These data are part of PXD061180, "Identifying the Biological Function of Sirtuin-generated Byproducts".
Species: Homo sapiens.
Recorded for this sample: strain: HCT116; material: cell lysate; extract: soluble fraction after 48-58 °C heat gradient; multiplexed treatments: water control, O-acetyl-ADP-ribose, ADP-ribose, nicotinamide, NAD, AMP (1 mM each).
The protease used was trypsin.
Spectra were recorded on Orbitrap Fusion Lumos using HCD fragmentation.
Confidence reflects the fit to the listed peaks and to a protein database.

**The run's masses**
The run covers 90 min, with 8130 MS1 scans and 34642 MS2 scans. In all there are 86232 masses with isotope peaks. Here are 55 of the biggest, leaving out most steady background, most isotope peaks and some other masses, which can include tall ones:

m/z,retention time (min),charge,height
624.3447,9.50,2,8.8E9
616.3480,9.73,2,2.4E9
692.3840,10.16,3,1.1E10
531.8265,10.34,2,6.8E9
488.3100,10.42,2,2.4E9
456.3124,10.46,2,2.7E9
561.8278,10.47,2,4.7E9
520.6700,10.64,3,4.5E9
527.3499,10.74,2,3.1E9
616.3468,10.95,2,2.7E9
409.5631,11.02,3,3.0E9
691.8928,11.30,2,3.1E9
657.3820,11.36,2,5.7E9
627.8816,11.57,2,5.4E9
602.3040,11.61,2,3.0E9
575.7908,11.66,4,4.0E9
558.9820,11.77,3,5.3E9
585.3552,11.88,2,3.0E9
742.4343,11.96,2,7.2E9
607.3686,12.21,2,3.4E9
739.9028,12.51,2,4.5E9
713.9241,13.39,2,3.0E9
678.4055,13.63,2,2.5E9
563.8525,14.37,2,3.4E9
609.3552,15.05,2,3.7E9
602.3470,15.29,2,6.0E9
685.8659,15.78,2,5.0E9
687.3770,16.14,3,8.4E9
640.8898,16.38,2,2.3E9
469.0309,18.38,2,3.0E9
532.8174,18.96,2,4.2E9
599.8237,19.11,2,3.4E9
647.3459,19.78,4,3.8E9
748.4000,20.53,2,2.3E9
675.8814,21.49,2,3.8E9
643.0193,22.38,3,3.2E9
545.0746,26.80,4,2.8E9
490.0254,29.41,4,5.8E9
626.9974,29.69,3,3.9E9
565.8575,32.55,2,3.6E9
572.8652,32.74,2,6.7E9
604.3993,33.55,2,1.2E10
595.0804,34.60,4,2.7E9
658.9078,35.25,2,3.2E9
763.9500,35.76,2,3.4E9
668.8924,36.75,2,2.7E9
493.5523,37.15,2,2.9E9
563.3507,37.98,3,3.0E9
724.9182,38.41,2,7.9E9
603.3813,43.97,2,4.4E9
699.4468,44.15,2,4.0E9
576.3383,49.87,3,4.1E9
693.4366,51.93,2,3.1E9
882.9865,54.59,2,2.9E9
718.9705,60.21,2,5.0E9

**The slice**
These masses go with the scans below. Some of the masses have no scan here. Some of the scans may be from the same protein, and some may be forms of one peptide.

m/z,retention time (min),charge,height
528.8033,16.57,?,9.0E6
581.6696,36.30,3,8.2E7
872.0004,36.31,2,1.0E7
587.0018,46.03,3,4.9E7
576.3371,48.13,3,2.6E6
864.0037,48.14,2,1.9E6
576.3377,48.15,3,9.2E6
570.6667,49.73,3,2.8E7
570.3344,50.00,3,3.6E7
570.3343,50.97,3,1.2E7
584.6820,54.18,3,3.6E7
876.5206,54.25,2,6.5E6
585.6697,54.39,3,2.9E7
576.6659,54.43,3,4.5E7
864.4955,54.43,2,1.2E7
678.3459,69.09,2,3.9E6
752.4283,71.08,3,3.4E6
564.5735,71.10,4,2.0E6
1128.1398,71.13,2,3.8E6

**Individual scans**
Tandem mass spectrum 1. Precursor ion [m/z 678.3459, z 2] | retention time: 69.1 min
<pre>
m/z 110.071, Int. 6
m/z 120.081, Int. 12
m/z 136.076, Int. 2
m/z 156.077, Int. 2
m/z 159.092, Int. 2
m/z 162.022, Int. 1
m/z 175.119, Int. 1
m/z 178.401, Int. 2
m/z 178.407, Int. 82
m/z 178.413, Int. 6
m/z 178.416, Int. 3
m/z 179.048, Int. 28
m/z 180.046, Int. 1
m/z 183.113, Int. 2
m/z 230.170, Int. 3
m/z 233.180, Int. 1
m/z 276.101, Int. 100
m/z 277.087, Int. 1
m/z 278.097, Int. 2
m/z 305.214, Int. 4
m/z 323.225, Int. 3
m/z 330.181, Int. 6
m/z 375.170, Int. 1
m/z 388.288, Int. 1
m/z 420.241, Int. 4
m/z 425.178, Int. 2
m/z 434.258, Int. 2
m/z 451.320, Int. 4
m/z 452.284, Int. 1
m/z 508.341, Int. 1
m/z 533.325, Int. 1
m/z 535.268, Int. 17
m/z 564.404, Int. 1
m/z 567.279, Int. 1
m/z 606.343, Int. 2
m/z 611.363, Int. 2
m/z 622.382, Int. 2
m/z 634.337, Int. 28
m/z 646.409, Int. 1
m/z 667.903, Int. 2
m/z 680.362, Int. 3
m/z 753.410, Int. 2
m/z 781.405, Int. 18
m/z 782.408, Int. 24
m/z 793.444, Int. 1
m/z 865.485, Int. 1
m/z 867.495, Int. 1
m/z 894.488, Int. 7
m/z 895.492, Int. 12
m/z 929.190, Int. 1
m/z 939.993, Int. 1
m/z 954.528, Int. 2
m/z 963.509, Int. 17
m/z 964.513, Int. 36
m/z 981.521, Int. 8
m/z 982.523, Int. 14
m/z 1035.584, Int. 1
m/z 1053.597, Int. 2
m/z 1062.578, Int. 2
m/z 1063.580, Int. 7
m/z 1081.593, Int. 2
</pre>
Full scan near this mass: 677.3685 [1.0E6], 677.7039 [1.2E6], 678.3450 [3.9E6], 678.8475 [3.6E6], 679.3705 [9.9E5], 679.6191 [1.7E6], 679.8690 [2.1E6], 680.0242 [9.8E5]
Marked peaks: 179.048 (y(1)), 276.101 (y(2)), 375.170 (y(3)), 420.241 (b(1)), 535.268 (b(2)), 634.337 (b(3)), 781.405 (b(4)), 894.488 (b(5)), 981.521 (b(6)), 963.509 (b(6)-H2O), 1062.578 (b(7)-H2O), 606.343 (a(3)), 753.410 (a(4)), 120.081 (imm. F), 305.214 (intact tag)
Sequence: [TMTpro]-DDVFLSVPC[Carbamidomethyl]
Posterior probability: 99%
Other possibilities: none in contention
Protein: L-lactate dehydrogenase A chain (LDHA, P00338)

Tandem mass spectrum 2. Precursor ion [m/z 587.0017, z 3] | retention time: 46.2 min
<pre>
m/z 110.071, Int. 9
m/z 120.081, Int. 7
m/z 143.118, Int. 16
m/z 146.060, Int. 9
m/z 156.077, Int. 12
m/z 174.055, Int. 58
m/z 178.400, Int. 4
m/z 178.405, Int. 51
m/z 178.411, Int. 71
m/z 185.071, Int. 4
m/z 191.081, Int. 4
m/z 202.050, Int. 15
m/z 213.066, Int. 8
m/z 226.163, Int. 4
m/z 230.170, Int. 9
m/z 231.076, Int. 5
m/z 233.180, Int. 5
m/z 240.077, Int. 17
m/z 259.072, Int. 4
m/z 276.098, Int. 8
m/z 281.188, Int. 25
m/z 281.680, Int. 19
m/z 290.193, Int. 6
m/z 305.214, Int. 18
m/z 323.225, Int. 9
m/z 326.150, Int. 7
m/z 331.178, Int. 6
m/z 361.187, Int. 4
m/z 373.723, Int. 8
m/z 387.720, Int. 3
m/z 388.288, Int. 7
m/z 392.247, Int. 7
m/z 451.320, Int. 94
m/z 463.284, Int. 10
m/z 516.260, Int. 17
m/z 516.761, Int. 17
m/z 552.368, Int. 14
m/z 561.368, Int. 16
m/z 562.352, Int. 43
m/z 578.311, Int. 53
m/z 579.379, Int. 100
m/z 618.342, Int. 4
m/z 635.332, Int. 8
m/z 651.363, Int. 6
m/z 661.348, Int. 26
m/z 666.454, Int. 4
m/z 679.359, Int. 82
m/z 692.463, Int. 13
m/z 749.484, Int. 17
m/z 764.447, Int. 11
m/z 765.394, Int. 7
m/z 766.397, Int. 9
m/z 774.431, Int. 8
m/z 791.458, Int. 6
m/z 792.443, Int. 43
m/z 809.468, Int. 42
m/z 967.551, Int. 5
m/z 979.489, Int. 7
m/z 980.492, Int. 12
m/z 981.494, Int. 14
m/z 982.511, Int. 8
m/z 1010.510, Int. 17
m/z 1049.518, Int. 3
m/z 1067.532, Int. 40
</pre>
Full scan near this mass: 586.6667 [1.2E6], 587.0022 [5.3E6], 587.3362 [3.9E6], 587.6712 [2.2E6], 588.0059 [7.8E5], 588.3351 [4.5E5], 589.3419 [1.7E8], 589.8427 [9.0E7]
Marked peaks: 451.320 (y(1)), 226.163 (y(1)^2), 579.379 (y(2)), 290.193 (y(2)^2), 692.463 (y(3)), 749.484 (y(4)), 967.551 (y(5)), 392.247 (b(1)), 463.284 (b(2)), 578.311 (b(3)), 679.359 (b(4)), 792.443 (b(5)), 1010.510 (b(6)), 1067.532 (b(7)), 561.368 (y(2)-H2O), 562.352 (y(2)-NH3), 281.680 (y(2)-NH3^2), 661.348 (b(4)-H2O), 774.431 (b(5)-H2O), 1049.518 (b(7)-H2O), 651.363 (a(4)), 764.447 (a(5)), 982.511 (a(6)), 276.098 (int(W[Dioxidation]G)), 305.214 (intact tag)
Sequence: [TMTpro]-SADTLW[Dioxidation]GIQK[TMTpro]
Posterior probability: 90%
Other possibilities: none in contention
Protein: L-lactate dehydrogenase A chain (LDHA, P00338)

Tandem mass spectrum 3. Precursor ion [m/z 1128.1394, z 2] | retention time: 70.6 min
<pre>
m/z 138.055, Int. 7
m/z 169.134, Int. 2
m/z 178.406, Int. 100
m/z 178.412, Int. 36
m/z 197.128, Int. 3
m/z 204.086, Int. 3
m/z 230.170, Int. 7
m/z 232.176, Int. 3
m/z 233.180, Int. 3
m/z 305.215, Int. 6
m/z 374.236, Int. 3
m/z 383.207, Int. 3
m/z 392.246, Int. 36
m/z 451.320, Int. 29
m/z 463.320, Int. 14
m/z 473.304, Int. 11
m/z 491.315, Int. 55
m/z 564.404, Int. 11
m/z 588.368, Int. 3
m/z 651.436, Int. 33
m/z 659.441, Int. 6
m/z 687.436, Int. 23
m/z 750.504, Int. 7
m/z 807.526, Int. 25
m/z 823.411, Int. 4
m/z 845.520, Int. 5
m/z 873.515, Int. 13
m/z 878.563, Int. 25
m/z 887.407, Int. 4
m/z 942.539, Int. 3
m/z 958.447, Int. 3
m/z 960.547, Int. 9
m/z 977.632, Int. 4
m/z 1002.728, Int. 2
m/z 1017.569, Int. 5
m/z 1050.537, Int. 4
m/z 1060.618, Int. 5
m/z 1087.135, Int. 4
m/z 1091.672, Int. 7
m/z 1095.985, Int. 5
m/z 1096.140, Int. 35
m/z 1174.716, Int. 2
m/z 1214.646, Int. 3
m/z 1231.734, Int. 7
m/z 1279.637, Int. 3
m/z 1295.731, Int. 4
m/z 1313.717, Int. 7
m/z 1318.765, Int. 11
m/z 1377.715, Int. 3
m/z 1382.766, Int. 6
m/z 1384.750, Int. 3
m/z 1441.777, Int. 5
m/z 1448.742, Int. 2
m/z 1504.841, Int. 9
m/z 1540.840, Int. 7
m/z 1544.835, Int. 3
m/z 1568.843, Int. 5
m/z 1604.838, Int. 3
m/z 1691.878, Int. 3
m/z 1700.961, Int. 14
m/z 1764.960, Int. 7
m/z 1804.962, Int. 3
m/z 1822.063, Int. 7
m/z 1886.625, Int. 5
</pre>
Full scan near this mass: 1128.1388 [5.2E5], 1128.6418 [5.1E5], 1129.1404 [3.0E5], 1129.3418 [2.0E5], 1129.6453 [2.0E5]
Marked peaks: 451.320 (y(1)), 564.404 (y(2)), 651.436 (y(3)), 750.504 (y(4)), 807.526 (y(5)), 878.563 (y(6)), 977.632 (y(7)), 1091.672 (y(8)), 1295.731 (y(10)), 1382.766 (y(11)), 1568.843 (y(12)), 1764.960 (y(14)), 392.246 (b(1)), 491.315 (b(2)), 588.368 (b(3)), 687.436 (b(4)), 873.515 (b(5)), 960.547 (b(6)), 1017.569 (b(7)), 1377.715 (b(10)), 1448.742 (b(11)), 1604.838 (b(13)), 1691.878 (b(14)), 1804.962 (b(15)), 1174.716 (y(9)-CH4SO), 1231.734 (y(10)-CH4SO), 1318.765 (y(11)-CH4SO), 1504.841 (y(12)-CH4SO), 1700.961 (y(14)-CH4SO), 473.304 (b(2)-H2O), 942.539 (b(6)-H2O), 1214.646 (b(9)-CH4SO), 1313.717 (b(10)-CH4SO), 1384.750 (b(11)-CH4SO), 1441.777 (b(12)-CH4SO), 1540.840 (b(13)-CH4SO), 463.320 (a(2)), 659.441 (a(4)), 845.520 (a(5)), 1096.140 (precursor-CH4SO^2), 169.134 (int(VP-CO)), 197.128 (int(VP)), 383.207 (int(PVW)), 305.215 (intact tag)
Sequence: [TMTpro]-SVPVWSGM[Oxidation]NVAGVSLK[TMTpro]
Posterior probability: 99%
Other possibilities: none in contention
Protein: L-lactate dehydrogenase A chain (LDHA, P00338)

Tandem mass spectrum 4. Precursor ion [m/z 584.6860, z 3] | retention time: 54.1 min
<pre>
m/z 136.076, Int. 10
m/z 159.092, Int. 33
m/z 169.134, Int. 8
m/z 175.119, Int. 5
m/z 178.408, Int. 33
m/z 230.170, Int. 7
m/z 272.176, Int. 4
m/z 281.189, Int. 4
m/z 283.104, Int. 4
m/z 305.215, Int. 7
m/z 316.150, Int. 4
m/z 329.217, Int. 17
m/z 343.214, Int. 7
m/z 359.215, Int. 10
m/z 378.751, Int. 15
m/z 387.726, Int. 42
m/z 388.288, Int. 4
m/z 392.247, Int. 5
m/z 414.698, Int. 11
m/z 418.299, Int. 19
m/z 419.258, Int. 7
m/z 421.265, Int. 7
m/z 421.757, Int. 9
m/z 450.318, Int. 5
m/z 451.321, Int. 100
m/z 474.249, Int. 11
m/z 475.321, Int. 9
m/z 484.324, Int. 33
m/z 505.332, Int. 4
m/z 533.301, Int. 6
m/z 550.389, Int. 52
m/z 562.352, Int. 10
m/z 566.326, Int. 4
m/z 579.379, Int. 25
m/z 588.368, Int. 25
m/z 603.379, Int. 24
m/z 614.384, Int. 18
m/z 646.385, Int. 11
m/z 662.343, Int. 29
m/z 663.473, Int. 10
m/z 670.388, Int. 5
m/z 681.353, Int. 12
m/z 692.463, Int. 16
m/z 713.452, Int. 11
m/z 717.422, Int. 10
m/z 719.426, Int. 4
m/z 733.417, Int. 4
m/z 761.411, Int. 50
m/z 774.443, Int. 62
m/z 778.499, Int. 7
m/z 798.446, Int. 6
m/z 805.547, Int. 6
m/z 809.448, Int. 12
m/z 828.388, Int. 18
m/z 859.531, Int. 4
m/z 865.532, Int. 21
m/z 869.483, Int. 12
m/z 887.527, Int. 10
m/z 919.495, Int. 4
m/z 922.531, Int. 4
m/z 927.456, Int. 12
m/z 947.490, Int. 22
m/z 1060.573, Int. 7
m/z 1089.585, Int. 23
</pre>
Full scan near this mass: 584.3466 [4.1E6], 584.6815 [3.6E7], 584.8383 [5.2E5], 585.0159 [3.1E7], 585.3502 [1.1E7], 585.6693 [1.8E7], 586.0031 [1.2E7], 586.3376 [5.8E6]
Marked peaks: 451.321 (y(1)), 550.389 (y(2)), 663.473 (y(3)), 778.499 (y(4)), 865.532 (y(5)), 418.299 (b(1)), 475.321 (b(2)), 603.379 (b(3)), 717.422 (b(4)), 774.443 (b(5)), 887.527 (b(6)), 1089.585 (b(8)), 859.531 (a(6)), 316.150 (int(ISD)), 305.215 (intact tag)
Sequence: [TMTpro]-LGQNGISDLVK[TMTpro]
Posterior probability: 90%
Other possibilities: none in contention
Protein: L-lactate dehydrogenase A chain (LDHA, P00338)

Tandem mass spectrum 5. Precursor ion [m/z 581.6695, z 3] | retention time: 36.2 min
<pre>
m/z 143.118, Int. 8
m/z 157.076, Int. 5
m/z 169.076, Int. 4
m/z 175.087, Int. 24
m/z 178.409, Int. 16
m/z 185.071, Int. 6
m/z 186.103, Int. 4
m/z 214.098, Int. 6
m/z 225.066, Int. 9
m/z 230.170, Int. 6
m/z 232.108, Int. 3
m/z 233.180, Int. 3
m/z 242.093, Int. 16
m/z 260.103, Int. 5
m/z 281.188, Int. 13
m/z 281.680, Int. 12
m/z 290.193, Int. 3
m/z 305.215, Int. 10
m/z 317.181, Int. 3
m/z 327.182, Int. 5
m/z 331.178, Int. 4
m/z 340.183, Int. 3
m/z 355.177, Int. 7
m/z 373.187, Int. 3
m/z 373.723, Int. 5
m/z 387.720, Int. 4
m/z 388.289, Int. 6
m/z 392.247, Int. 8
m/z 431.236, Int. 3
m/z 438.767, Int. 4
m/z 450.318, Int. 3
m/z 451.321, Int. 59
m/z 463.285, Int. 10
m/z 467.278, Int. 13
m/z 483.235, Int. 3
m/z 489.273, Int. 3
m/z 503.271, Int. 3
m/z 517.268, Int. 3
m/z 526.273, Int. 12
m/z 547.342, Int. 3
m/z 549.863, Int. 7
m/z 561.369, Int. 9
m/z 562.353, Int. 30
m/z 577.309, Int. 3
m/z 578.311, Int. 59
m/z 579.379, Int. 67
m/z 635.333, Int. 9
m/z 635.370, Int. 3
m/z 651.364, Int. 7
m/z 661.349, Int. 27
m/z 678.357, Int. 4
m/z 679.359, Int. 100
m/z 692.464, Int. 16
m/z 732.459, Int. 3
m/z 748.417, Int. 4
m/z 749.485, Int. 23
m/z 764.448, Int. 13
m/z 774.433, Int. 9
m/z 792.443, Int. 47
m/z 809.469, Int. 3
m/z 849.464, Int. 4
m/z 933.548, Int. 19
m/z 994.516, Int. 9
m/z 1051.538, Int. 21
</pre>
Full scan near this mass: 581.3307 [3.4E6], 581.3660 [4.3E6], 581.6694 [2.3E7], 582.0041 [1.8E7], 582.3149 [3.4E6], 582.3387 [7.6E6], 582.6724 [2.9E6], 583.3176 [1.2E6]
Against scan 2, this peptide measures about 16.00 Da lighter. The peaks in common include scan 2's b(3), b(4), b(5), y(1), y(2), y(2)^2, y(3) and y(4). Moved by the same mass: scan 2's b(6) to 994.516, b(7) to 1051.538.
Marked peaks: 451.321 (y(1)), 579.379 (y(2)), 290.193 (y(2)^2), 692.464 (y(3)), 749.485 (y(4)), 392.247 (b(1)), 463.285 (b(2)), 578.311 (b(3)), 679.359 (b(4)), 792.443 (b(5)), 994.516 (b(6)), 1051.538 (b(7)), 561.369 (y(2)-H2O), 562.353 (y(2)-NH3), 281.680 (y(2)-NH3^2), 732.459 (y(4)-NH3), 661.349 (b(4)-H2O), 774.433 (b(5)-H2O), 651.364 (a(4)), 764.448 (a(5)), 232.108 (int(W[Oxidation]G-CO)), 260.103 (int(W[Oxidation]G)), 373.187 (int(LW[Oxidation]G)), 305.215 (intact tag)
Sequence: [TMTpro]-SADTLW[Oxidation]GIQK[TMTpro]
Posterior probability: 90%
Other possibilities: none in contention
Protein: L-lactate dehydrogenase A chain (LDHA, P00338)

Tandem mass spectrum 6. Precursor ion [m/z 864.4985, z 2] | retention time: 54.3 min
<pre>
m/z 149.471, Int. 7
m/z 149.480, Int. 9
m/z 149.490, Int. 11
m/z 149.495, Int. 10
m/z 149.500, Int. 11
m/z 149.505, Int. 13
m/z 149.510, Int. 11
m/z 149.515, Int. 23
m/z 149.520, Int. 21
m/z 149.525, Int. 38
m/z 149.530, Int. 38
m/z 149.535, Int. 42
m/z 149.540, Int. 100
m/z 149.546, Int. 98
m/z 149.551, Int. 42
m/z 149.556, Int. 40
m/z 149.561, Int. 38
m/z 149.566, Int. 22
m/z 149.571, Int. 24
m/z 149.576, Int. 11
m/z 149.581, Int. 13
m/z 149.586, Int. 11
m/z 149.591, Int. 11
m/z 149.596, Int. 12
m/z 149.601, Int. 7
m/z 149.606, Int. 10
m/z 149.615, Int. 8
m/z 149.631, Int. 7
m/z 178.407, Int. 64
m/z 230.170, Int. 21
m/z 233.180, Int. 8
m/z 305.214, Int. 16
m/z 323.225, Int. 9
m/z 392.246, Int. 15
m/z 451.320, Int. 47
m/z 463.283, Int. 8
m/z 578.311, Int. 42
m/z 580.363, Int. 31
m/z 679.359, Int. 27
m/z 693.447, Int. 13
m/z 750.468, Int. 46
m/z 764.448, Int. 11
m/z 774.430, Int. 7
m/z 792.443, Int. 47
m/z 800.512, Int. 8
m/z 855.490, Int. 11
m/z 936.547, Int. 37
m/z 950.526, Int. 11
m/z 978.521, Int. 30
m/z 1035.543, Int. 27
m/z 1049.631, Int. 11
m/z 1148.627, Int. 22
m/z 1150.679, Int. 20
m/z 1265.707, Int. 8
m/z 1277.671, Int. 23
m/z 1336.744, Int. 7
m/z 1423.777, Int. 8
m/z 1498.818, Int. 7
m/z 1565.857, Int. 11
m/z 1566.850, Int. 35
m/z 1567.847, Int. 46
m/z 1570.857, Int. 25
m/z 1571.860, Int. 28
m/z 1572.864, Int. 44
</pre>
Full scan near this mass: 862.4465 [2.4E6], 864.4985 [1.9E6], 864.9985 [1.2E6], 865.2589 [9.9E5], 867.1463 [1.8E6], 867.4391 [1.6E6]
Compared with scan 5, the neutral mass is about 15.00 Da lighter. The peaks in common include that scan's b(1), b(2), b(3), b(4), b(5) and y(1).
Marked peaks: 451.320 (y(1)), 580.363 (y(2)), 693.447 (y(3)), 750.468 (y(4)), 936.547 (y(5)), 1049.631 (y(6)), 1150.679 (y(7)), 1265.707 (y(8)), 1336.744 (y(9)), 392.246 (b(1)), 463.283 (b(2)), 578.311 (b(3)), 679.359 (b(4)), 792.443 (b(5)), 978.521 (b(6)), 1035.543 (b(7)), 1148.627 (b(8)), 1277.671 (b(9)), 774.430 (b(5)-H2O), 764.448 (a(5)), 950.526 (a(6)), 855.490 (precursor-H2O^2), 305.214 (intact tag)
Sequence: [TMTpro]-SADTLWGIQ[Deamidated]K[TMTpro]
Posterior probability: 99%
Other possibilities: none in contention
Protein: L-lactate dehydrogenase A chain (LDHA, P00338)

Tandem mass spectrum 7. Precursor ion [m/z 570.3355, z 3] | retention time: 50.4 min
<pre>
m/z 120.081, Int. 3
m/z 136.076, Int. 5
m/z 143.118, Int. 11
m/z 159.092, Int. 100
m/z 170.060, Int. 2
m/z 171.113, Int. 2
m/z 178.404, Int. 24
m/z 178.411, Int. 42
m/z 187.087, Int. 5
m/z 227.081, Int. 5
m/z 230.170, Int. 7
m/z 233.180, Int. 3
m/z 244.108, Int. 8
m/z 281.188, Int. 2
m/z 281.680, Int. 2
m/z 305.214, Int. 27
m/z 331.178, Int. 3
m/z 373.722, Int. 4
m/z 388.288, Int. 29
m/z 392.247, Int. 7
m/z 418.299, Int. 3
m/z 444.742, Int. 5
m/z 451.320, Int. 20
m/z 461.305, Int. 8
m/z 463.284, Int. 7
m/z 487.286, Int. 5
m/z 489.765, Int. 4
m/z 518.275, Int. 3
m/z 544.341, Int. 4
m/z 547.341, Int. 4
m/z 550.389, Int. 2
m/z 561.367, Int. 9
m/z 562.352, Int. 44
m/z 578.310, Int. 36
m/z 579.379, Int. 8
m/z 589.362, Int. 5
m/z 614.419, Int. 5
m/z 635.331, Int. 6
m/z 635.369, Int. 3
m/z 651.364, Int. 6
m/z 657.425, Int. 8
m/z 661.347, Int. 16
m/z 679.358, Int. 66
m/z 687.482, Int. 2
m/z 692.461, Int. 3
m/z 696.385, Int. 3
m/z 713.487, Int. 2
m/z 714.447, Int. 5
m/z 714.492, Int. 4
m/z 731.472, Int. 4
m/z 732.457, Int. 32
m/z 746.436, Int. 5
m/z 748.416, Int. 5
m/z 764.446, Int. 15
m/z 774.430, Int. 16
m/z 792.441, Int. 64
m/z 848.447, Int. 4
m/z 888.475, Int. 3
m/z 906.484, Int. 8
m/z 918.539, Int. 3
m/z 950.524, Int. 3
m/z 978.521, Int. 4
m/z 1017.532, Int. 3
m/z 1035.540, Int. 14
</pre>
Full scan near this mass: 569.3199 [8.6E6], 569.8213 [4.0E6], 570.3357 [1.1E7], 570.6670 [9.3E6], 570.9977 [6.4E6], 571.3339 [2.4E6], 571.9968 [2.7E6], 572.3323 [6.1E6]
Marked peaks: no ion series assigned
Sequence: unassigned

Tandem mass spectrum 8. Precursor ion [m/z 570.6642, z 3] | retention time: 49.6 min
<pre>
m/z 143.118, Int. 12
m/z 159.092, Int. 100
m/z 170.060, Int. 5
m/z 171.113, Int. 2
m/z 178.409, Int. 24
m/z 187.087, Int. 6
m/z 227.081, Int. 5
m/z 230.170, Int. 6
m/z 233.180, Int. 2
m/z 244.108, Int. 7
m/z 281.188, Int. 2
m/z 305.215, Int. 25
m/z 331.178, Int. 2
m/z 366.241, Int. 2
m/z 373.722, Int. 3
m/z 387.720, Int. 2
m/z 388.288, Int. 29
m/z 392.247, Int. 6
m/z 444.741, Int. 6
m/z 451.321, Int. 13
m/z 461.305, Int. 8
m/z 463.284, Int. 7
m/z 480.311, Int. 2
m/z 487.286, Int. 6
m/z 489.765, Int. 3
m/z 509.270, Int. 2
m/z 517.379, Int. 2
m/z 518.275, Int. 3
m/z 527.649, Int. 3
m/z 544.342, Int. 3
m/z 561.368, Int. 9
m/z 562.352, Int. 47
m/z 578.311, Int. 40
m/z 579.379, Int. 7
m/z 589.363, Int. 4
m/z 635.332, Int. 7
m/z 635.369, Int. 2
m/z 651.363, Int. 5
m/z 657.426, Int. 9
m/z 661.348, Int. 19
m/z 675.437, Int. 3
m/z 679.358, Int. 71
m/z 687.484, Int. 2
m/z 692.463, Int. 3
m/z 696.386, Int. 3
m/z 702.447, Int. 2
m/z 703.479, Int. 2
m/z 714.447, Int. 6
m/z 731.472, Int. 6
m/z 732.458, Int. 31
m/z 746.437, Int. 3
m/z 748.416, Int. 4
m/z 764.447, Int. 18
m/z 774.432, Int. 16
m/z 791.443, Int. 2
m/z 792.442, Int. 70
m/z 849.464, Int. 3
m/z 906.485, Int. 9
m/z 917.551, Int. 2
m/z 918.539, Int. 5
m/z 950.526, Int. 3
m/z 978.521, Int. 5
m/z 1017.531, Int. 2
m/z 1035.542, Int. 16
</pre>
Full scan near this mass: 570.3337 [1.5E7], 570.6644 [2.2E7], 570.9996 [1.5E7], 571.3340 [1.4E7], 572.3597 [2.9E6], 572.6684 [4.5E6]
Relative to scan 6, the neutral mass is about 18.01 Da lighter. Recurring here: scan 6's b(1), b(2), b(3), b(4), b(5), b(6), b(7) and y(1). Moved by the same mass: that scan's y(2) to 562.352, y(3) to 675.437, y(4) to 732.458, y(5) to 918.539.
Marked peaks: 451.321 (y(1)), 562.352 (y(2)), 675.437 (y(3)), 732.458 (y(4)), 918.539 (y(5)), 392.247 (b(1)), 463.284 (b(2)), 578.311 (b(3)), 679.358 (b(4)), 792.442 (b(5)), 978.521 (b(6)), 1035.542 (b(7)), 544.342 (y(2)-H2O), 657.426 (y(3)-H2O), 714.447 (y(4)-H2O), 651.363 (y(9)-NH3^2), 661.348 (b(4)-H2O), 774.432 (b(5)-H2O), 1017.531 (b(7)-H2O), 764.447 (a(5)), 950.526 (a(6)), 143.118 (int(GI-CO)), 171.113 (int(GI)), 244.108 (int(WG)), 159.092 (imm. W), 305.215 (intact tag)
Sequence: [TMTpro]-SADTLWGIQ[Ammonia-loss]K[TMTpro]
Posterior probability: 60%
Other possibilities: none in contention
Protein: L-lactate dehydrogenase A chain (LDHA, P00338), if the peptide is right

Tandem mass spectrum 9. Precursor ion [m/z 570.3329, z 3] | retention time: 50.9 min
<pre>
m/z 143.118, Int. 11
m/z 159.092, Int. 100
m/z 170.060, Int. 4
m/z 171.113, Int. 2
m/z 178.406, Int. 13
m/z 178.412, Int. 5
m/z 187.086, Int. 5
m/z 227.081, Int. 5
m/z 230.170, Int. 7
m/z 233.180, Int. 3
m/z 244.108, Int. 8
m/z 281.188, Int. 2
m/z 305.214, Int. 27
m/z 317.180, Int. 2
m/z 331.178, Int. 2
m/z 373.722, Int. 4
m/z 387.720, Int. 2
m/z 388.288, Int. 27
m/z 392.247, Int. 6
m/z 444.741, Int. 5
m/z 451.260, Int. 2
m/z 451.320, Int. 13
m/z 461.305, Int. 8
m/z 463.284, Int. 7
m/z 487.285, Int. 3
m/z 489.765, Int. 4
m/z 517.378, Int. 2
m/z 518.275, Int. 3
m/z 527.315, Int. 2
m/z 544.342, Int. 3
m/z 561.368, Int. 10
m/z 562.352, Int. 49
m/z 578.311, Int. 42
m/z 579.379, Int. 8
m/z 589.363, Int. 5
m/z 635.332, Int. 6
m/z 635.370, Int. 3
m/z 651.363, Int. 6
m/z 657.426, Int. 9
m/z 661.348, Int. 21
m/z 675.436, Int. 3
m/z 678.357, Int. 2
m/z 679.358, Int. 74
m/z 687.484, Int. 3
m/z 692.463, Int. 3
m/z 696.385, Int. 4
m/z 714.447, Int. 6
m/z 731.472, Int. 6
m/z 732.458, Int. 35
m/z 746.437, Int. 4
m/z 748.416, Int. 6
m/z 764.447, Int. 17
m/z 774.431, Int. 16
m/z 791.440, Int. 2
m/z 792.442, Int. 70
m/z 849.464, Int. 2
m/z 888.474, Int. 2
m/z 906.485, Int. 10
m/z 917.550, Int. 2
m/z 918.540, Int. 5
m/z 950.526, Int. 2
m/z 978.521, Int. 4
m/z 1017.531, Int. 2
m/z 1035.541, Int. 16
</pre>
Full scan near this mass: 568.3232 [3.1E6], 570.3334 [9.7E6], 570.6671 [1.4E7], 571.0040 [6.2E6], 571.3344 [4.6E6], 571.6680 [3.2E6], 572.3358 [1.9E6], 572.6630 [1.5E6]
Marked peaks: no ion series assigned
Sequence: no reliable match

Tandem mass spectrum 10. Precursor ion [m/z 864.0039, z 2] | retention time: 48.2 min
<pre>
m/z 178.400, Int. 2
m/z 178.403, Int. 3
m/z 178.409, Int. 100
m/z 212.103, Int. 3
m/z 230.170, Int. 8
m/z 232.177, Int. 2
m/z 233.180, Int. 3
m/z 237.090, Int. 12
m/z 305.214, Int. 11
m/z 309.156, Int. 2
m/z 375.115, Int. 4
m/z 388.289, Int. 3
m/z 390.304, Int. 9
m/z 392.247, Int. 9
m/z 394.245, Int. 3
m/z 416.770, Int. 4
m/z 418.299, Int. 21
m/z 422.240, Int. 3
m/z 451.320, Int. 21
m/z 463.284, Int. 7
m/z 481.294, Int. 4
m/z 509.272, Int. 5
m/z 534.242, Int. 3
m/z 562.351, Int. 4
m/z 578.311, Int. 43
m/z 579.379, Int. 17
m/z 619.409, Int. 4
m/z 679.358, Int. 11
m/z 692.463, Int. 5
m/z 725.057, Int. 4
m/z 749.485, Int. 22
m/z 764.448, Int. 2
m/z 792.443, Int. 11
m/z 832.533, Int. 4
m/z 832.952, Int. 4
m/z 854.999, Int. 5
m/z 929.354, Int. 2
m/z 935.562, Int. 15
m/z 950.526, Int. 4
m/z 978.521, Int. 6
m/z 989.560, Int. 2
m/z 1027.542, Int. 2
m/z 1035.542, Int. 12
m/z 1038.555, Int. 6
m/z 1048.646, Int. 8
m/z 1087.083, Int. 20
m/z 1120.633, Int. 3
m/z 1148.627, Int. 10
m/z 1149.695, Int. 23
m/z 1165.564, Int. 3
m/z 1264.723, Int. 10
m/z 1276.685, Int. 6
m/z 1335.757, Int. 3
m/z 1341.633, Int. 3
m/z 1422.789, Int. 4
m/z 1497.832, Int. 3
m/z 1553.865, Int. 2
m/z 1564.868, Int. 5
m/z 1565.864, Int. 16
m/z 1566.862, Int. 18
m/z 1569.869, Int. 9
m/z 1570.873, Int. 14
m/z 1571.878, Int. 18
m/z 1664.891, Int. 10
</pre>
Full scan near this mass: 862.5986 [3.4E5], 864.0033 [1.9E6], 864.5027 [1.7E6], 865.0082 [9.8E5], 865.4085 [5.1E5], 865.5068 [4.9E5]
Relative to scan 6, the neutral mass is about 0.99 Da lighter. Shared peaks include scan 6's b(2), b(3), b(4), b(5), b(6), b(7), b(8) and y(1). Moved by the same mass: scan 6's b(9) to 1276.685, y(2) to 579.379, y(3) to 692.463, y(4) to 749.485, y(5) to 935.562.
Marked peaks: 451.320 (y(1)), 579.379 (y(2)), 692.463 (y(3)), 749.485 (y(4)), 935.562 (y(5)), 1048.646 (y(6)), 1149.695 (y(7)), 1264.723 (y(8)), 1335.757 (y(9)), 392.247 (b(1)), 463.284 (b(2)), 578.311 (b(3)), 679.358 (b(4)), 792.443 (b(5)), 978.521 (b(6)), 1035.542 (b(7)), 1148.627 (b(8)), 1276.685 (b(9)), 562.351 (y(2)-NH3), 764.448 (a(5)), 950.526 (a(6)), 1120.633 (a(8)), 854.999 (precursor-H2O^2), 305.214 (intact tag)
Sequence: [TMTpro]-SADTLWGIQK[TMTpro]
Posterior probability: 99%
Other possibilities: none in contention
Protein: L-lactate dehydrogenase A chain (LDHA, P00338)

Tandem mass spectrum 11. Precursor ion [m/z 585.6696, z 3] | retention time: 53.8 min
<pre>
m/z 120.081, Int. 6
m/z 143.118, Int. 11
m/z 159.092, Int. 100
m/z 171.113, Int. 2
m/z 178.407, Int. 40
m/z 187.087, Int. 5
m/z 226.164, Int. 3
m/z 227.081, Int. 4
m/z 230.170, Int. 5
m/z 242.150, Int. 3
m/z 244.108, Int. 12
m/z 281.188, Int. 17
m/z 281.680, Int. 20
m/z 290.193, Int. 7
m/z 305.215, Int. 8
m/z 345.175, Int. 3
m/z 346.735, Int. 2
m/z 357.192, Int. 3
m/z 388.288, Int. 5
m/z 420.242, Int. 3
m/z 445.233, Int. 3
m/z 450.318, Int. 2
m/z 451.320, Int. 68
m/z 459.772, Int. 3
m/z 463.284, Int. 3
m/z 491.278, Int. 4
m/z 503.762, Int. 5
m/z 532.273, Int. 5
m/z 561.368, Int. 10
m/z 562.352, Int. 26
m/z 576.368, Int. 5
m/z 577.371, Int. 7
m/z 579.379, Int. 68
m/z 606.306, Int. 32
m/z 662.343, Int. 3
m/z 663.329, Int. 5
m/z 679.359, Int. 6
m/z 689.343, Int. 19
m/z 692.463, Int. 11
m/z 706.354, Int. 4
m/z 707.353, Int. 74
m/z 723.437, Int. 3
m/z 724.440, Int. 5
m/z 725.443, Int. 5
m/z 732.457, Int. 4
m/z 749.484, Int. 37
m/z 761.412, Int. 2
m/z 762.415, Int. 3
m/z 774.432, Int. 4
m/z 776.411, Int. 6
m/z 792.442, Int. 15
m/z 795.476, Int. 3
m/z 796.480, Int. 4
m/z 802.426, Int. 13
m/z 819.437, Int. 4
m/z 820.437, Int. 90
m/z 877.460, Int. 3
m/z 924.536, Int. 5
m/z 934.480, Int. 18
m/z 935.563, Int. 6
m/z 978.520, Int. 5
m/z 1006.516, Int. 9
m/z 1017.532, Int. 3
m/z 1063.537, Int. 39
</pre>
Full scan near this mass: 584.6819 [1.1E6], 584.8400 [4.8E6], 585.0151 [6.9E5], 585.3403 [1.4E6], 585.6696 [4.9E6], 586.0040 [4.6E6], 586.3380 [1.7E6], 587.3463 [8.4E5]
Against scan 10, the neutral mass is about 27.99 Da heavier. The peaks in common include that scan's y(1), y(2), y(3), y(4) and y(5). Moved by the same mass: scan 10's b(1) to 420.242, b(2) to 491.278, b(3) to 606.306, b(4) to 707.353, b(5) to 820.437.
Marked peaks: 451.320 (y(1)), 226.164 (y(1)^2), 579.379 (y(2)), 290.193 (y(2)^2), 692.463 (y(3)), 346.735 (y(3)^2), 749.484 (y(4)), 935.563 (y(5)), 420.242 (b(1)), 491.278 (b(2)), 606.306 (b(3)), 707.353 (b(4)), 820.437 (b(5)), 1006.516 (b(6)), 1063.537 (b(7)), 561.368 (y(2)-H2O), 562.352 (y(2)-NH3), 281.680 (y(2)-NH3^2), 732.457 (y(4)-NH3), 459.772 (y(5)-NH3^2), 689.343 (b(4)-H2O), 802.426 (b(5)-H2O), 463.284 (a(2)), 679.359 (a(4)), 792.442 (a(5)), 978.520 (a(6)), 143.118 (int(GI-CO)), 171.113 (int(GI)), 242.150 (int(IQ)), 244.108 (int(WG)), 357.192 (int(LWG)), 159.092 (imm. W), 305.215 (intact tag)
Sequence: [TMTpro]-S[Formyl]ADTLWGIQK[TMTpro]
Posterior probability: 90%
Other possibilities: none in contention
Protein: L-lactate dehydrogenase A chain (LDHA, P00338)

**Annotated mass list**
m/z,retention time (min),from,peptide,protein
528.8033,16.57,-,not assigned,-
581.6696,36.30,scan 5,[TMTpro]-SADTLW[Oxidation]GIQK[TMTpro],LDHA
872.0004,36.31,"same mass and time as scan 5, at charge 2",[TMTpro]-SADTLW[Oxidation]GIQK[TMTpro],LDHA
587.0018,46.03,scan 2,[TMTpro]-SADTLW[Dioxidation]GIQK[TMTpro],LDHA
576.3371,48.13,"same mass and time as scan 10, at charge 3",[TMTpro]-SADTLWGIQK[TMTpro],LDHA
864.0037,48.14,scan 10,[TMTpro]-SADTLWGIQK[TMTpro],LDHA
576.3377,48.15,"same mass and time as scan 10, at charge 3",[TMTpro]-SADTLWGIQK[TMTpro],LDHA
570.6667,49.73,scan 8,[TMTpro]-SADTLWGIQ[Ammonia-loss]K[TMTpro] (uncertain),"LDHA, if the peptide is right"
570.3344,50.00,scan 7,not assigned,-
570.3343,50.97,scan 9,not assigned,-
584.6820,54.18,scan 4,[TMTpro]-LGQNGISDLVK[TMTpro],LDHA
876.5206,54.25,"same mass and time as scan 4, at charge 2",[TMTpro]-LGQNGISDLVK[TMTpro],LDHA
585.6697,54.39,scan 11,[TMTpro]-S[Formyl]ADTLWGIQK[TMTpro],LDHA
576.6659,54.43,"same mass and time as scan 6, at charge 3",[TMTpro]-SADTLWGIQ[Deamidated]K[TMTpro],LDHA
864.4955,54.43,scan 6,[TMTpro]-SADTLWGIQ[Deamidated]K[TMTpro],LDHA
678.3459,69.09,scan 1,[TMTpro]-DDVFLSVPC[Carbamidomethyl],LDHA
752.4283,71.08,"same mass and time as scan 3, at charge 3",[TMTpro]-SVPVWSGM[Oxidation]NVAGVSLK[TMTpro],LDHA
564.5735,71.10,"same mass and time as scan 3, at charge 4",[TMTpro]-SVPVWSGM[Oxidation]NVAGVSLK[TMTpro],LDHA
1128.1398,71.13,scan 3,[TMTpro]-SVPVWSGM[Oxidation]NVAGVSLK[TMTpro],LDHA

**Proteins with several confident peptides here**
- Scans 1, 2, 3, 4, 5, 6, 10 and 11: 4 peptides of L-lactate dehydrogenase A chain (LDHA, P00338). These scans cover residues 197-212, 285-293, 295-305 and 319-328 of its 332 residues. Scan 8 may belong here too.